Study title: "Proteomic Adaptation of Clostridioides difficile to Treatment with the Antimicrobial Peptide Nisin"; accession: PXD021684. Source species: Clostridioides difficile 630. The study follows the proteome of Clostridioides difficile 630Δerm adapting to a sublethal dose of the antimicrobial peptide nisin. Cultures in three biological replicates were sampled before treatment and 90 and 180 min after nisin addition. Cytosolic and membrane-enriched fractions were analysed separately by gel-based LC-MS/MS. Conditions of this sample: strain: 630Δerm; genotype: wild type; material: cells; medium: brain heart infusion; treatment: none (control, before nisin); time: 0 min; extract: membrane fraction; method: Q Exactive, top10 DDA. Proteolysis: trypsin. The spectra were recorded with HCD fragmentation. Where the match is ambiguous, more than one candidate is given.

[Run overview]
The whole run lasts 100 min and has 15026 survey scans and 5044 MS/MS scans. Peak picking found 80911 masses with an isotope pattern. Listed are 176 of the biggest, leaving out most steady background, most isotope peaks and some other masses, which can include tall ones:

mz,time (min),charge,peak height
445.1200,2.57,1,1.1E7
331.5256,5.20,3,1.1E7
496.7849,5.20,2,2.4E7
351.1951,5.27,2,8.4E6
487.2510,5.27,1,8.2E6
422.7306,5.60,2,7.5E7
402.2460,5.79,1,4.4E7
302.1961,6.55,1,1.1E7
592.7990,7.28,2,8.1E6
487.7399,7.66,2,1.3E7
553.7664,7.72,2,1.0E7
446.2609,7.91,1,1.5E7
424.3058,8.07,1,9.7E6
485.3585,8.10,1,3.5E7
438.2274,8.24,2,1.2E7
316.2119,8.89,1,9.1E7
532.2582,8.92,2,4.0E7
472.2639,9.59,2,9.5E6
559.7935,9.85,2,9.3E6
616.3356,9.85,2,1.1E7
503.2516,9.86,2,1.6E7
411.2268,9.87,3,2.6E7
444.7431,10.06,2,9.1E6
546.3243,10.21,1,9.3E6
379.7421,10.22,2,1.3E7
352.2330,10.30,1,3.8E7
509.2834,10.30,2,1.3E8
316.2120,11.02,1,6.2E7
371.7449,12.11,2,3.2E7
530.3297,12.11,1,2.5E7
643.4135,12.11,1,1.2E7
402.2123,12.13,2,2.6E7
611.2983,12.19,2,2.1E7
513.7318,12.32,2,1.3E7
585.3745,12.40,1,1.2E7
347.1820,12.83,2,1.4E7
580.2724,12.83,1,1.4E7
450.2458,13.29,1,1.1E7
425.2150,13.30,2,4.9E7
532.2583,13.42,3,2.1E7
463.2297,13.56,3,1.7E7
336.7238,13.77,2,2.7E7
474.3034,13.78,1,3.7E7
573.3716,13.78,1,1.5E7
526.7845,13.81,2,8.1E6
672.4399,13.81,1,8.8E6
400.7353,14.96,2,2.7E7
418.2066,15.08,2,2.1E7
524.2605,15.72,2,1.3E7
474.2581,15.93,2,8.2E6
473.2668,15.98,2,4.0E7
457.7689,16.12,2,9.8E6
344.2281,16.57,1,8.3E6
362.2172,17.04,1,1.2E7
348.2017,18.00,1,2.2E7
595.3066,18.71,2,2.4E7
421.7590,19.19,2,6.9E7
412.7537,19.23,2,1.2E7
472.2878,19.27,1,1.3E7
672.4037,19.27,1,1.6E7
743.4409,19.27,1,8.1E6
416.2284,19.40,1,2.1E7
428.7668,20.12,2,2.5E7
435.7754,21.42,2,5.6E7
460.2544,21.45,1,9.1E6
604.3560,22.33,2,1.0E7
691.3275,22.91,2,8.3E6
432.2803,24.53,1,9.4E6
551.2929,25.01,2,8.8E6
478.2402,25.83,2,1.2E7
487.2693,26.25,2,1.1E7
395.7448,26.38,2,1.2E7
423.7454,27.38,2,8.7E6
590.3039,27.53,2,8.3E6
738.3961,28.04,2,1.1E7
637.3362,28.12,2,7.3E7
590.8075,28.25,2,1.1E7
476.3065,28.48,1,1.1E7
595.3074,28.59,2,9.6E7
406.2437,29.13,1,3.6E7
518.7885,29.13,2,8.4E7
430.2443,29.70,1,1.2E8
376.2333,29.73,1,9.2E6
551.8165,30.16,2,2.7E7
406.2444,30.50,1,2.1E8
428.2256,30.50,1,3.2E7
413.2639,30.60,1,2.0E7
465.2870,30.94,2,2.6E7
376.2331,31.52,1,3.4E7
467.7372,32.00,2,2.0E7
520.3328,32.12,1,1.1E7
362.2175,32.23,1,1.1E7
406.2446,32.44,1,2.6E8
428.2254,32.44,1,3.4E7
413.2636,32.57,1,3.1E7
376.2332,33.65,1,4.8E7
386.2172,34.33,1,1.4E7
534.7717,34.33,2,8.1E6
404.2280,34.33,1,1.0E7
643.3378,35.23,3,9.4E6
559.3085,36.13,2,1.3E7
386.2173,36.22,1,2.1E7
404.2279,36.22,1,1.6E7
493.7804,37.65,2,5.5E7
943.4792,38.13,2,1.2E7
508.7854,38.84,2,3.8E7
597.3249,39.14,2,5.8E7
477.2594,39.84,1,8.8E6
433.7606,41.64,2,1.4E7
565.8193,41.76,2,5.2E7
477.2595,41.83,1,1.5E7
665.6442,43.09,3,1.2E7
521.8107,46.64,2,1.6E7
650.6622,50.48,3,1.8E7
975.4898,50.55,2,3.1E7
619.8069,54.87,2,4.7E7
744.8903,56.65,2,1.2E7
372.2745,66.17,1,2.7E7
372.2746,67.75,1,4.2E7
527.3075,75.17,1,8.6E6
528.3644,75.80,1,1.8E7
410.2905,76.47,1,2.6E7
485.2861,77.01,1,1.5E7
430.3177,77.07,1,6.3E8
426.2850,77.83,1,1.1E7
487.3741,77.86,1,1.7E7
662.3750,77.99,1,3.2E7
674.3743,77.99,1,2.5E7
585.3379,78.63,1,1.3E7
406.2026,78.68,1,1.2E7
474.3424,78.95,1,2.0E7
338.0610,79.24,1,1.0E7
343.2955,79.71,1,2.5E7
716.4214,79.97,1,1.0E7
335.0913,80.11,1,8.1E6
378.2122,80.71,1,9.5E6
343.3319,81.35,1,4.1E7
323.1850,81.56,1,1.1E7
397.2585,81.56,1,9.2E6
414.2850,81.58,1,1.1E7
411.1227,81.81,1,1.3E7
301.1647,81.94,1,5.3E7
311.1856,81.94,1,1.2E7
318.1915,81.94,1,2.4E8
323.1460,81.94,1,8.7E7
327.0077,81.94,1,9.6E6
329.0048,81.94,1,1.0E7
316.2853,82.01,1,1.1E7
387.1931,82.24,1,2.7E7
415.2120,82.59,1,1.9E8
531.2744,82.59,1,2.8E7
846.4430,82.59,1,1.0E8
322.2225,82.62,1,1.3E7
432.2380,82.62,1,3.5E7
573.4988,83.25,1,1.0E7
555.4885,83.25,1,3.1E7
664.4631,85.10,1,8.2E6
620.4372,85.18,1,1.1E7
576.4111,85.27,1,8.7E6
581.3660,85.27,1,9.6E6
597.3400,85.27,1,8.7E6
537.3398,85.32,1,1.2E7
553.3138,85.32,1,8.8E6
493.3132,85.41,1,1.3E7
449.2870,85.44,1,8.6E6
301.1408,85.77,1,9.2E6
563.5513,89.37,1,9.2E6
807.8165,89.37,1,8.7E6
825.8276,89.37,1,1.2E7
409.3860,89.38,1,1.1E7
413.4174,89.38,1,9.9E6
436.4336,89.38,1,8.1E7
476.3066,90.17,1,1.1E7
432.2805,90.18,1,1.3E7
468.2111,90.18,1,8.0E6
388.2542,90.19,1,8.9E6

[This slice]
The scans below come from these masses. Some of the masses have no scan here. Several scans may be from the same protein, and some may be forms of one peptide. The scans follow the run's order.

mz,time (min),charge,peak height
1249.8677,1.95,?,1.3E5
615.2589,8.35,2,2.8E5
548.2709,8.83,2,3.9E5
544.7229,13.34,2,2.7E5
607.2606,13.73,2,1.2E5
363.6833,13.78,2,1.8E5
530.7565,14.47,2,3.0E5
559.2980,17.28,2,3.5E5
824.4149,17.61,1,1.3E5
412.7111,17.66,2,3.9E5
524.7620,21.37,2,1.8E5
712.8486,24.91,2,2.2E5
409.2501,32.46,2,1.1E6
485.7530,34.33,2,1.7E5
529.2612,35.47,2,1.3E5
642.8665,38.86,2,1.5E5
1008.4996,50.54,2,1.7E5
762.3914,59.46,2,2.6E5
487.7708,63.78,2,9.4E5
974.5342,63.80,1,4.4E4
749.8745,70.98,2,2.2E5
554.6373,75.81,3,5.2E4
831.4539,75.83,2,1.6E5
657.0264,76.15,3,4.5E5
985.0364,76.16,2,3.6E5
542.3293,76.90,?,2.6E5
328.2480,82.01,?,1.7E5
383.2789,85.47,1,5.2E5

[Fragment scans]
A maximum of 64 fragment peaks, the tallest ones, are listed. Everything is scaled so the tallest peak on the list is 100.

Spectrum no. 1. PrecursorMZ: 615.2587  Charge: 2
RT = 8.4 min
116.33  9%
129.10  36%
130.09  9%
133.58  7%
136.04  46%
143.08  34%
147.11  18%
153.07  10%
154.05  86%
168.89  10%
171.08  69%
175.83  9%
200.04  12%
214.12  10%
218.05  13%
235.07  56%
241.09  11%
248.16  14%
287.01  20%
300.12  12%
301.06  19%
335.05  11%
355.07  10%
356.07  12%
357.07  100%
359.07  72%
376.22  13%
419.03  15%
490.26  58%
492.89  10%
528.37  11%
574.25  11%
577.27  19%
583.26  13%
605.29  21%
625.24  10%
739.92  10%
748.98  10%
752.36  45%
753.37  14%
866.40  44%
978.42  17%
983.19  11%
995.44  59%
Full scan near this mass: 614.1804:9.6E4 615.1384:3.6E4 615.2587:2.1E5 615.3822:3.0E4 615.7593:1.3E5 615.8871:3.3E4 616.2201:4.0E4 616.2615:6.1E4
Fragment matches:
y1-H2O 129.10
y1-NH3 130.09
y1 147.11
b2-CH4SO 171.08
b2 235.07
y2 248.16
b3-CH4SO 300.12
y3 376.22
y4 490.26
precursor-CH4SO++ 583.26
y5 605.29
y6 752.36
y7 866.40
y8-NH3 978.42
y8 995.44
Sequences that fit:
  SM(+15.99)ENFDNQTK [0.99]
Source protein: Hydrolase (CD630_14360, Q18BV8)

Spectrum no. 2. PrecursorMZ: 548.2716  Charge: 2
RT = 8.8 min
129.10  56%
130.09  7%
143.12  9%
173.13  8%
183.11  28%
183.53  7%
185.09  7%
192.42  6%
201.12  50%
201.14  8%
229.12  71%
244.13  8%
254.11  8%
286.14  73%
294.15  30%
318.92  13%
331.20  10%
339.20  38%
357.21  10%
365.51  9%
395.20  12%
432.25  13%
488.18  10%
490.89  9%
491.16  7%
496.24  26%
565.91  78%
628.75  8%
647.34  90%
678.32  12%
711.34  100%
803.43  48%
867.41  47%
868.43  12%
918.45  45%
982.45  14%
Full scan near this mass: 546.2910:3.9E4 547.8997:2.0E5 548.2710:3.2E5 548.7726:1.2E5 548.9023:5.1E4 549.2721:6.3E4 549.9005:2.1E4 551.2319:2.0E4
Fragment matches:
y1-H2O 129.10
y1-NH3 130.09
a2 201.12
b2 229.12
internal GVS 244.13
b3 286.14
y2 294.15
y3-CH4SO 331.20
y3 395.20
y4-CH4SO 432.25
y4 496.24
y6-CH4SO 647.34
y6 711.34
y8 867.41
y9-CH4SO 918.45
y9 982.45
Sequences that fit:
  LDGVSQTTM(+15.99)K [0.99]
Source protein: Hydrolase (CD630_14360, Q18BV8)

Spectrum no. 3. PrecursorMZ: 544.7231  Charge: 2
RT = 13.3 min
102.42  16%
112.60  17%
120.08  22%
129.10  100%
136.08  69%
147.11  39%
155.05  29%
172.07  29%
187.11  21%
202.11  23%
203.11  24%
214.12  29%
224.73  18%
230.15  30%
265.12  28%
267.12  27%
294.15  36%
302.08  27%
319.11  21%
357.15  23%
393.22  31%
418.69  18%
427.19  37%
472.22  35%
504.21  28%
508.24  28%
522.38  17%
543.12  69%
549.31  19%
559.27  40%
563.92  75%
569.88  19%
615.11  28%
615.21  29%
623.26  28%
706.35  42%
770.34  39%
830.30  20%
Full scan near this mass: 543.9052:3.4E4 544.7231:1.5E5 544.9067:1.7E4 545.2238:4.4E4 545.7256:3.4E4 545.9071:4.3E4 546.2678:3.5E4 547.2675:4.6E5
Fragment matches:
Imm-F 120.08
y1-H2O 129.10
y1 147.11
b2-NH3 155.05
b2 172.07
y2-CH4SO 230.15
y2 294.15
b3-NH3 302.08
b3 319.11
y3 393.22
y4 508.24
y5-CH4SO 559.27
y5 623.26
y6 770.34
Sequences that fit:
  GNM(+15.99)FDDVM(+15.99)K [0.99]
Source protein: DNA FtsK/SpoIIIE translocase (ftsK, Q18BI9)

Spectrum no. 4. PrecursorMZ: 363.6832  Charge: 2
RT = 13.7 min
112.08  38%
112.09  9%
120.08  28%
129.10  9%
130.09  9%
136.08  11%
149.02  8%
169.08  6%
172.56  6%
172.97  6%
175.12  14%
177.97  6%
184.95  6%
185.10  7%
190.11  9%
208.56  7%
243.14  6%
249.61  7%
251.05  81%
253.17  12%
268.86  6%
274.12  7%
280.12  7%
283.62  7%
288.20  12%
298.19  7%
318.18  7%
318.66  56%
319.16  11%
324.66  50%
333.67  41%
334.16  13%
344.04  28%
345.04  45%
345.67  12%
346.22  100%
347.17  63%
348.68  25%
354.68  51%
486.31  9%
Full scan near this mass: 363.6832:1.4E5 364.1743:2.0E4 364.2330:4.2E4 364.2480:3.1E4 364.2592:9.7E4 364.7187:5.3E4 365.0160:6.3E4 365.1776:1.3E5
Fragment matches: nothing assigned
Sequences that fit: no reliable match

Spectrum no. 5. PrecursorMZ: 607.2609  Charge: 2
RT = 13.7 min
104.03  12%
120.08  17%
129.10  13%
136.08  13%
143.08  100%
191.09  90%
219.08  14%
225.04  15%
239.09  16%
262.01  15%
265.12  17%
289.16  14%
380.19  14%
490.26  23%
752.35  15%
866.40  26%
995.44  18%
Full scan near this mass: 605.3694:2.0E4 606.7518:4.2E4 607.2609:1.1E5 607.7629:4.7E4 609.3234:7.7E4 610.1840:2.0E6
Relative to scan 1, this peptide measures about 16.00 Da lighter. The peaks in common include scan 1's y4, y6, y7 and y8. Shifted by that mass: that scan's b2 to 219.08.
Fragment matches:
Imm-F 120.08
y1-H2O 129.10
a2 191.09
b2 219.08
y4 490.26
y6 752.35
y7 866.40
y8 995.44
Sequences that fit:
  SMENFDNQTK [0.90]
Source protein: Hydrolase (CD630_14360, Q18BV8)

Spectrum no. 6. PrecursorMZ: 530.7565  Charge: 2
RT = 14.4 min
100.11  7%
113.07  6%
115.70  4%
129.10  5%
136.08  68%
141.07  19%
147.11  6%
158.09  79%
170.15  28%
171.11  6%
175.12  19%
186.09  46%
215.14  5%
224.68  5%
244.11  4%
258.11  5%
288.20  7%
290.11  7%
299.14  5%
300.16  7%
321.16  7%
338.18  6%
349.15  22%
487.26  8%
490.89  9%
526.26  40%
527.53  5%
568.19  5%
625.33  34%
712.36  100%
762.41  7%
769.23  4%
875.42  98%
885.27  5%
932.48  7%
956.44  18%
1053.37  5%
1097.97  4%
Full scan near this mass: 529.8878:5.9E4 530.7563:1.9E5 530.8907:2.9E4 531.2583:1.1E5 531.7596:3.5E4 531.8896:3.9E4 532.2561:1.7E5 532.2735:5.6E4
Fragment matches:
Imm-Y 136.08
a2 158.09
y1 175.12
b2 186.09
a3 321.16
y2 338.18
b3 349.15
y4 526.26
y5 625.33
y6 712.36
y7 875.42
Sequences that fit:
  NAYSVSTYR [0.99]
Source protein: Hydrolase (CD630_14360, Q18BV8)

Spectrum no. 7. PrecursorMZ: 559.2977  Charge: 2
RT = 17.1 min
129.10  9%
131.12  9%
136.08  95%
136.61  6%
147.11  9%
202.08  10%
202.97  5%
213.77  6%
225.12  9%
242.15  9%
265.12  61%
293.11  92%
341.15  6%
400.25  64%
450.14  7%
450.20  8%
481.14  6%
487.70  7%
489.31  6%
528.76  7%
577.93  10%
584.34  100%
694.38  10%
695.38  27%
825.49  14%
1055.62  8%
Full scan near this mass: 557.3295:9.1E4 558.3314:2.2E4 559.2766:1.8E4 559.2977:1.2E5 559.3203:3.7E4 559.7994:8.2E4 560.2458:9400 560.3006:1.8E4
Fragment matches:
y1-H2O 129.10
Imm-Y 136.08
y1 147.11
internal IQ 242.15
a2 265.12
b2 293.11
y4 400.25
y6 584.34
y7-H2O 694.38
y7-NH3 695.38
y8 825.49
Sequences that fit:
  YEIQPSPGVK [0.90]
Source protein: DNA FtsK/SpoIIIE translocase (ftsK, Q18BI9)

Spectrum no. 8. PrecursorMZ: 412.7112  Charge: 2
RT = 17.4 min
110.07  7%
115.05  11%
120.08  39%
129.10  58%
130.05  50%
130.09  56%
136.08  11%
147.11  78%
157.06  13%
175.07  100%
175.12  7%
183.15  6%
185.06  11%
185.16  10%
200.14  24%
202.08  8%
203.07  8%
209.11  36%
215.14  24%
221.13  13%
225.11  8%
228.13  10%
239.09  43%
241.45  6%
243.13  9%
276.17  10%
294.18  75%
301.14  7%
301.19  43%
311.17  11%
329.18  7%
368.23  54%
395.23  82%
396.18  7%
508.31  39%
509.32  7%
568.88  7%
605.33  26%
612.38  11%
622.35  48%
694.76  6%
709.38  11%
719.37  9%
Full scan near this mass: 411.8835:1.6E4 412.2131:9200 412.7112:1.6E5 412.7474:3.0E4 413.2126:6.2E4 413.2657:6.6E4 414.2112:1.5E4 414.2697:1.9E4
Fragment matches:
Imm-F 120.08
y1-H2O 129.10
y1-NH3 130.09
y1 147.11
a2 175.07
b2-H2O 185.06
internal NL-CO 200.14
internal SN 202.08
b2 203.07
internal LT 215.14
internal NL 228.13
y2-H2O 276.17
y2 294.18
y3 395.23
y4 508.31
y5-NH3 605.33
y5 622.35
Sequences that fit:
  DSNLTFK [0.99]
Source protein: DNA FtsK/SpoIIIE translocase (ftsK, Q18BI9)

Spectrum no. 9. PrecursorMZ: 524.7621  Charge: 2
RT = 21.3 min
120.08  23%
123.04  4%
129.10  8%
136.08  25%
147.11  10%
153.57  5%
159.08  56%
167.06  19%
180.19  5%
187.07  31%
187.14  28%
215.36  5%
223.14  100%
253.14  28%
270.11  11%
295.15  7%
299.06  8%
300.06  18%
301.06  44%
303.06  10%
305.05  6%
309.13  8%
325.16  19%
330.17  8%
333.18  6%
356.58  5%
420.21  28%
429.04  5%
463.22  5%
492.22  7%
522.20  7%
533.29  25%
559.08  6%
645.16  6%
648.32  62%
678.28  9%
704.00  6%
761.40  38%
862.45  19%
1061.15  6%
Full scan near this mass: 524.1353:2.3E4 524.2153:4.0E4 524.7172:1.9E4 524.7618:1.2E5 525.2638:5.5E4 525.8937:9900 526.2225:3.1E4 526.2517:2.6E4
Fragment matches:
y1-H2O 129.10
y1 147.11
a2 159.08
b2 187.07
b3-H2O 270.11
internal TLD 330.17
y3 333.18
y4 420.21
y5 533.29
y6 648.32
y7 761.40
y8 862.45
Sequences that fit:
  DATLDISGEK [0.99]
Source protein: Hydrolase (CD630_14360, Q18BV8)

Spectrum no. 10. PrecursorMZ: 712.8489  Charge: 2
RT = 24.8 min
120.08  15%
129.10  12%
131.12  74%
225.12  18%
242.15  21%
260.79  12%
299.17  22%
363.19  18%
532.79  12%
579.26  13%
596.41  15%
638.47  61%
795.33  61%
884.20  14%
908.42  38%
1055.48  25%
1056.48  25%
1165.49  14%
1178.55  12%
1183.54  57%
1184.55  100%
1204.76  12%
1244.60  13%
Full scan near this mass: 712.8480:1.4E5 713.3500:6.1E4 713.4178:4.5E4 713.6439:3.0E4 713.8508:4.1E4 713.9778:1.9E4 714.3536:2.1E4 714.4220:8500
Fragment matches:
Imm-F 120.08
y1-H2O 129.10
b2-NH3 225.12
b2 242.15
b3 299.17
y3 363.19
y5 579.26
y7 795.33
y8 908.42
y9 1055.48
y9 isotope 1056.48
y11 1183.54
Sequences that fit:
  LQGAFISESESEK [0.99]
Source protein: DNA FtsK/SpoIIIE translocase (ftsK, Q18BI9)

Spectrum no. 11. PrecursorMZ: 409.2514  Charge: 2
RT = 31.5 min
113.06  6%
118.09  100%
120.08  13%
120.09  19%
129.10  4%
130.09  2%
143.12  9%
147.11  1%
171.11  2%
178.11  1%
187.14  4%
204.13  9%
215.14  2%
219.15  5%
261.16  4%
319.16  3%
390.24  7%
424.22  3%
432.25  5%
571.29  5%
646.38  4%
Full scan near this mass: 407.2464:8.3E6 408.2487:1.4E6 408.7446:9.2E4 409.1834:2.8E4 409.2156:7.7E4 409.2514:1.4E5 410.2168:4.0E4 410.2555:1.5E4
Fragment matches:
y1-H2O 129.10
y1-NH3 130.09
a2 143.12
y1 147.11
b2 171.11
y2 204.13
y3 319.16
y4 432.25
y6 646.38
Sequences that fit:
  GLTILDGK picked at isotope +1 [0.90]
Source protein: Membrane protein (CD630_19500, Q187R0)

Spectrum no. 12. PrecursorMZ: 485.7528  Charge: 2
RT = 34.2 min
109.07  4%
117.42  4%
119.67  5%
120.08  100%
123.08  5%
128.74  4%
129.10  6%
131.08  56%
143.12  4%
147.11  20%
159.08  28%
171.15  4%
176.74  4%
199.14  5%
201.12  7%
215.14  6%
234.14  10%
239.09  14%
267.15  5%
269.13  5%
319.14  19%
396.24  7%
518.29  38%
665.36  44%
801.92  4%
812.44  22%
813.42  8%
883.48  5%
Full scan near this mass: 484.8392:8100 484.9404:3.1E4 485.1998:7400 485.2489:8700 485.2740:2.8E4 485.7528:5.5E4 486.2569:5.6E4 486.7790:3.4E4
Fragment matches:
Imm-F 120.08
y1-H2O 129.10
a2 131.08
y1 147.11
b2 159.08
internal LS 201.12
y2 234.14
internal FGN 319.14
y5 518.29
y6 665.36
y7 812.44
y8 883.48
Sequences that fit:
  SAFFGNLSK [0.99]
Source protein: Hydrolase (CD630_14360, Q18BV8)

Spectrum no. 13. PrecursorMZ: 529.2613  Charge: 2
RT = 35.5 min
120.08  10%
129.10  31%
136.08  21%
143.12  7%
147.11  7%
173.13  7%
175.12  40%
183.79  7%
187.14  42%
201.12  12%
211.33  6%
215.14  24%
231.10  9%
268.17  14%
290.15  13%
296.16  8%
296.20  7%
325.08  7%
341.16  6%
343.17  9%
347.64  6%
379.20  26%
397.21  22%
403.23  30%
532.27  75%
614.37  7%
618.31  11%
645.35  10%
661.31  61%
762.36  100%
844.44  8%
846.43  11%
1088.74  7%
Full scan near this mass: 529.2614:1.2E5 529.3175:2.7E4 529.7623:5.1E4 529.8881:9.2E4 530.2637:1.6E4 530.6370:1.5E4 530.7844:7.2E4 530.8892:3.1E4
Fragment matches:
y1 175.12
internal IT-CO 187.14
internal IT 215.14
internal TE 231.10
a3 268.17
y2 290.15
b3 296.16
b4-H2O 379.20
b4 397.21
y3 403.23
y4 532.27
y5 661.31
y6 762.36
Sequences that fit:
  (-17.03)-QAITEELDR [0.99]
Source protein: Membrane protein (CD630_19500, Q187R0)

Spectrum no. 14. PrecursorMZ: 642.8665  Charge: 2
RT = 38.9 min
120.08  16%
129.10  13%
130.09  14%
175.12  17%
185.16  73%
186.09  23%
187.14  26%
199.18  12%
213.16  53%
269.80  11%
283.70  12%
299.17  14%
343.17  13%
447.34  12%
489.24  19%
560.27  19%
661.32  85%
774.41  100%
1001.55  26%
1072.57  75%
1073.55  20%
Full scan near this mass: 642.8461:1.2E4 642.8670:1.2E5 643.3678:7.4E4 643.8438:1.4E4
Fragment matches:
y1 175.12
a2 185.16
internal AN 186.09
b2 213.16
internal ANL 299.17
y3-H2O 343.17
y5 489.24
y6 560.27
y7 661.32
y8 774.41
y10 1001.55
y11 1072.57
Sequences that fit:
  LVANLITAAGADR [0.99]
Source protein: Ribose-phosphate pyrophosphokinase (prs, Q181B3)

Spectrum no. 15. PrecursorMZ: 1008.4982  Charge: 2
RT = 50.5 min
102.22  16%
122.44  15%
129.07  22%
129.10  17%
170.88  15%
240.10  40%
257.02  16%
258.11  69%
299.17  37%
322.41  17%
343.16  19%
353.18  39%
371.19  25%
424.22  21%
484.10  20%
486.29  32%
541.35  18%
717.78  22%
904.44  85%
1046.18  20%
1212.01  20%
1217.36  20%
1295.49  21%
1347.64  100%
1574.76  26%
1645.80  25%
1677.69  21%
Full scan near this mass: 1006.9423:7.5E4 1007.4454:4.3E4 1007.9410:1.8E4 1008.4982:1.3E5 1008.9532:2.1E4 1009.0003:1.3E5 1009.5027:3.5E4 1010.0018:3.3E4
Fragment matches:
y1-H2O 129.10
b2-H2O 240.10
b2 258.11
internal LAN 299.17
b3-H2O 353.18
b3 371.19
b4-H2O 424.22
y8 904.44
y12 1347.64
y14 1574.76
y15 1645.80
Sequences that fit:
  EQLANIDTNLGTYSTTFK [0.90]
Source protein: Hydrolase (CD630_14360, Q18BV8)

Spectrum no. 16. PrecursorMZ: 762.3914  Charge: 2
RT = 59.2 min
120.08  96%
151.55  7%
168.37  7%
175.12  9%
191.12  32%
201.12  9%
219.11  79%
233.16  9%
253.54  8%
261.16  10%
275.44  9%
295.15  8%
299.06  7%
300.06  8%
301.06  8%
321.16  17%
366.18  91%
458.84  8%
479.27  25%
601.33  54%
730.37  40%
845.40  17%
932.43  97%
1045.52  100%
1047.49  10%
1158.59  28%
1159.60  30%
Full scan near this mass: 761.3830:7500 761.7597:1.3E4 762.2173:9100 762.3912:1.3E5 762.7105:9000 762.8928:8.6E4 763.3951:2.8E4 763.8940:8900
Fragment matches:
Imm-F 120.08
y1 175.12
a2 191.12
internal IS 201.12
b2 219.11
internal FI-CO 233.16
internal FI 261.16
b3 366.18
b4 479.27
y5 601.33
y6 730.37
y7 845.40
y8 932.43
y9 1045.52
y10 1158.59
y10 isotope 1159.60
Sequences that fit:
  AFFIISDEPESLR [0.99]
Source protein: Membrane protein (CD630_19500, Q187R0)

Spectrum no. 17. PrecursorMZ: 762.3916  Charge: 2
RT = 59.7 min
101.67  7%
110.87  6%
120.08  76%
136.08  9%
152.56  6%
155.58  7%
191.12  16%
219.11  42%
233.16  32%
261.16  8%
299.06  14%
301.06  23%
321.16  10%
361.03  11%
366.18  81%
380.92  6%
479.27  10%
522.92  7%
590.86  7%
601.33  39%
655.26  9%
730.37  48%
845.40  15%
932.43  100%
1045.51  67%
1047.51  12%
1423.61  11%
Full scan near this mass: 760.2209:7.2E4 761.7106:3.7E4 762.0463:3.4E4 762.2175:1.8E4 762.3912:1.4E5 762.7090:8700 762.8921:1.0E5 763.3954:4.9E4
Same precursor as scan 16. Recurring here: that scan's b2, b3, b4, y5, y6, y7, y8 and y9.
Fragment matches:
Imm-F 120.08
a2 191.12
b2 219.11
internal FI-CO 233.16
internal FI 261.16
b3 366.18
b4 479.27
y5 601.33
y6 730.37
y7 845.40
y8 932.43
y9 1045.51
Sequences that fit:
  AFFIISDEPESLR [0.99]
Source protein: Membrane protein (CD630_19500, Q187R0)

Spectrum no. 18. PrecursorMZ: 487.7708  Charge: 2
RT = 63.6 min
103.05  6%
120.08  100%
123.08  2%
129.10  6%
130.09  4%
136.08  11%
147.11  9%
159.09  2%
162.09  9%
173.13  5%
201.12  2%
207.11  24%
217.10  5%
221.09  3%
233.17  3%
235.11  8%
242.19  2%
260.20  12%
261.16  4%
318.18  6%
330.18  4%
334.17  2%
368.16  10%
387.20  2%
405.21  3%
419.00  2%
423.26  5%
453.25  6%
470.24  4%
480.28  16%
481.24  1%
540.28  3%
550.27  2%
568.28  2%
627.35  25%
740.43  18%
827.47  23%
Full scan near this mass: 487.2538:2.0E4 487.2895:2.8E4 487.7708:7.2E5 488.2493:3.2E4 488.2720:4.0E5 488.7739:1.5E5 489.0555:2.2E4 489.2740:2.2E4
Fragment matches:
Imm-F 120.08
y1-H2O 129.10
y1-NH3 130.09
Imm-Y 136.08
y1 147.11
internal SL-CO 173.13
internal SL 201.12
a2 207.11
b2-H2O 217.10
internal GY 221.09
internal LF-CO 233.17
b2 235.11
y2-H2O 242.19
y2 260.20
internal LF 261.16
internal LFG 318.18
b3-H2O 330.18
internal GYL 334.17
internal FGY 368.16
internal SLFG 405.21
y3 423.26
y4 480.28
y5 627.35
y6 740.43
y7 827.47
Sequences that fit:
  FSLFGYLK [0.99]
Source protein: Protein translocase subunit SecE (secE, Q18CE2)

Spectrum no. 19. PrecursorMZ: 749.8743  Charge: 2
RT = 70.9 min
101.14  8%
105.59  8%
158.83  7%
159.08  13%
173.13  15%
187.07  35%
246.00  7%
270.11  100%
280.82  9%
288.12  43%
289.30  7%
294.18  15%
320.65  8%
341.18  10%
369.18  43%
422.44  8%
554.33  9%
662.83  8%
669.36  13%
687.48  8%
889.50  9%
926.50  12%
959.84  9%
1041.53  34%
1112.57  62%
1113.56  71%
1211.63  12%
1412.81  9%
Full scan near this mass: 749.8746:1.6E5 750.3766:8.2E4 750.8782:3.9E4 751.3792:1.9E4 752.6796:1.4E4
Fragment matches:
a2 159.08
b2 187.07
b3-H2O 270.11
b3 288.12
y2 294.18
b4-H2O 369.18
y4 554.33
y5 669.36
y8 926.50
y9 1041.53
y10 1112.57
y11 1211.63
Sequences that fit:
  DATVADSGIDFLFK [0.99]
Source protein: Hydrolase (CD630_14360, Q18BV8)

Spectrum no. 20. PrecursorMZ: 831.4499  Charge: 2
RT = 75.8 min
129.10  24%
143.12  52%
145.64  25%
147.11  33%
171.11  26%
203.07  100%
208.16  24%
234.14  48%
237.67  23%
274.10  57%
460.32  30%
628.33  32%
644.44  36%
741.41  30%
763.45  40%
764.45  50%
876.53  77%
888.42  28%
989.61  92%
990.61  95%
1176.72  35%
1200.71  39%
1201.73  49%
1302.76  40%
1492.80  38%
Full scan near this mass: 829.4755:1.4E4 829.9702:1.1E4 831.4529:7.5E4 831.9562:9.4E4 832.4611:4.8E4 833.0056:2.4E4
Fragment matches:
y1-H2O 129.10
y1 147.11
b2 203.07
y2 234.14
b3 274.10
y4 460.32
y12 1200.71
Sequences that fit:
  SDASTGGTDLIALILSK [0.90]
Source protein: Membrane protein (CD630_19500, Q187R0)

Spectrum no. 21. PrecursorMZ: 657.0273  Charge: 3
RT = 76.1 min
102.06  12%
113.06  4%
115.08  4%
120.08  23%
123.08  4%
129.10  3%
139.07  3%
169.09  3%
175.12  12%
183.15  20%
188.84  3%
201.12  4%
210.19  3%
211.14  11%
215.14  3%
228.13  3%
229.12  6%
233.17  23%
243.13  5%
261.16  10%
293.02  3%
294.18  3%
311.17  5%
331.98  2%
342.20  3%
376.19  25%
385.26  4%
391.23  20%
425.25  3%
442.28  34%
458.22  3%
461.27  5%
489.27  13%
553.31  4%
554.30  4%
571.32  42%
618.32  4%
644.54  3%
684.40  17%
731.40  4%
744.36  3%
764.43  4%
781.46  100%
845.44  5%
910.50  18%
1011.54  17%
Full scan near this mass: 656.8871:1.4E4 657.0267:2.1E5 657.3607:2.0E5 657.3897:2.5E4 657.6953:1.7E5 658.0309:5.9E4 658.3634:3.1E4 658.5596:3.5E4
Fragment matches:
Imm-E 102.06
Imm-F 120.08
y1 175.12
internal PI-CO 183.15
internal DI-CO 201.12
internal PI 211.14
internal LT 215.14
internal NL 228.13
internal DI 229.12
a2 233.17
internal LE 243.13
b2 261.16
internal DIL 342.20
b3 376.19
y3 385.26
y7++ 391.23
y4-NH3 425.25
y4 442.28
a4 461.27
b4 489.27
y5-H2O 553.31
y5 571.32
y6 684.40
b6 731.40
y7-NH3 764.43
y7 781.46
b7 845.44
y8 910.50
y9 1011.54
Sequences that fit:
  IFDILENLTEPIEGPIR [0.99]
Source protein: YggT family protein (CD630_26210, Q182V4)

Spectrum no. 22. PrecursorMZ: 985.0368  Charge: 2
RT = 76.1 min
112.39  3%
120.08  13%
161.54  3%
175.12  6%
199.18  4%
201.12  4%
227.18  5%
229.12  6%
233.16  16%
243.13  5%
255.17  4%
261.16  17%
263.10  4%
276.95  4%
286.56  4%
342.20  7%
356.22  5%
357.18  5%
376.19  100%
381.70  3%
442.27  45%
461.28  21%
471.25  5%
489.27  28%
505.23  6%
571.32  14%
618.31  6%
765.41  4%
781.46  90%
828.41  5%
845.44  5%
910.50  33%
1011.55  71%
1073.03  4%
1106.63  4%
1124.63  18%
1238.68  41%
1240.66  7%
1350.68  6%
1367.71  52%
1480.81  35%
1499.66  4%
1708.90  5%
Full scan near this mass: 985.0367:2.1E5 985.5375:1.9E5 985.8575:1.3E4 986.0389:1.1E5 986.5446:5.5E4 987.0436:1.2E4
Same neutral mass as scan 21, in a different charge state and at about the same time. Shared peaks include scan 21's b4, b7, y1, y4, y5, y7, y8 and y9.
Fragment matches:
Imm-F 120.08
y1 175.12
internal IL-CO 199.18
internal DI-CO 201.12
internal IL 227.18
internal DI 229.12
a2 233.16
internal LE 243.13
b2 261.16
internal FD 263.10
internal DIL 342.20
internal ILE 356.22
internal LEN 357.18
b3 376.19
y4 442.27
a4 461.28
b4-H2O 471.25
b4 489.27
y5 571.32
y7 781.46
b7-NH3 828.41
b7 845.44
y8 910.50
y9 1011.55
y10-H2O 1106.63
y10 1124.63
y11 1238.68
y12-NH3 1350.68
y12 1367.71
y13 1480.81
y15 1708.90
Sequences that fit:
  IFDILENLTEPIEGPIR [0.99]
Source protein: YggT family protein (CD630_26210, Q182V4)

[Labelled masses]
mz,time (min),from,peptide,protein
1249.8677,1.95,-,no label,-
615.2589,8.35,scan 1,SM(+15.99)ENFDNQTK,Hydrolase (Q18BV8)
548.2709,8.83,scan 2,LDGVSQTTM(+15.99)K,Hydrolase (Q18BV8)
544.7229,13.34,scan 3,GNM(+15.99)FDDVM(+15.99)K,ftsK
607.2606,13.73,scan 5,SMENFDNQTK,Hydrolase (Q18BV8)
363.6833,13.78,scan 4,no label,-
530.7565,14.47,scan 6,NAYSVSTYR,Hydrolase (Q18BV8)
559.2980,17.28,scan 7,YEIQPSPGVK,ftsK
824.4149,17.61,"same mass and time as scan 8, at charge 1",DSNLTFK,ftsK
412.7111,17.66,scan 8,DSNLTFK,ftsK
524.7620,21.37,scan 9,DATLDISGEK,Hydrolase (Q18BV8)
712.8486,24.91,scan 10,LQGAFISESESEK,ftsK
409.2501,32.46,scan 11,GLTILDGK picked at isotope +1,Membrane protein (Q187R0)
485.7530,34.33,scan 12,SAFFGNLSK,Hydrolase (Q18BV8)
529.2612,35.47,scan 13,(-17.03)-QAITEELDR,Membrane protein (Q187R0)
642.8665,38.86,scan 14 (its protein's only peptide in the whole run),LVANLITAAGADR,prs (rests on one peptide)
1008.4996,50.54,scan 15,EQLANIDTNLGTYSTTFK,Hydrolase (Q18BV8)
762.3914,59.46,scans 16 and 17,AFFIISDEPESLR,Membrane protein (Q187R0)
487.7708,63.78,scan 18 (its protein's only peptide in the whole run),FSLFGYLK,secE (rests on one peptide)
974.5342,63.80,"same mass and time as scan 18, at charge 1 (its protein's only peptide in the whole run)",FSLFGYLK,secE (rests on one peptide)
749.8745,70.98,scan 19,DATVADSGIDFLFK,Hydrolase (Q18BV8)
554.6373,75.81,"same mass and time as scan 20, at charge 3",SDASTGGTDLIALILSK,Membrane protein (Q187R0)
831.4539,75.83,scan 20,SDASTGGTDLIALILSK,Membrane protein (Q187R0)
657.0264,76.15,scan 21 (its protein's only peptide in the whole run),IFDILENLTEPIEGPIR,YggT family protein (Q182V4) (rests on one peptide)
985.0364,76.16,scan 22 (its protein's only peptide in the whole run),IFDILENLTEPIEGPIR,YggT family protein (Q182V4) (rests on one peptide)
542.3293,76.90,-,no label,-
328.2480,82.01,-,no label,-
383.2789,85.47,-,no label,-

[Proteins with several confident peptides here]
- Scans 1, 2, 5, 6, 9, 12, 15 and 19: 7 peptides of Hydrolase (CD630_14360, Q18BV8). These scans cover residues 103-111, 151-160, 177-186, 206-223, 321-334, 372-381 and 401-409 of its 489 residues.
- Scans 3, 7, 8 and 10: 4 peptides of DNA FtsK/SpoIIIE translocase (ftsK, Q18BI9). These scans cover residues 118-126, 190-196, 390-399 and 687-699 of its 803 residues.
- Scans 11, 13, 16, 17 and 20: 4 peptides of Membrane protein (CD630_19500, Q187R0). These scans cover residues 129-145 and 203-232 of its 286 residues.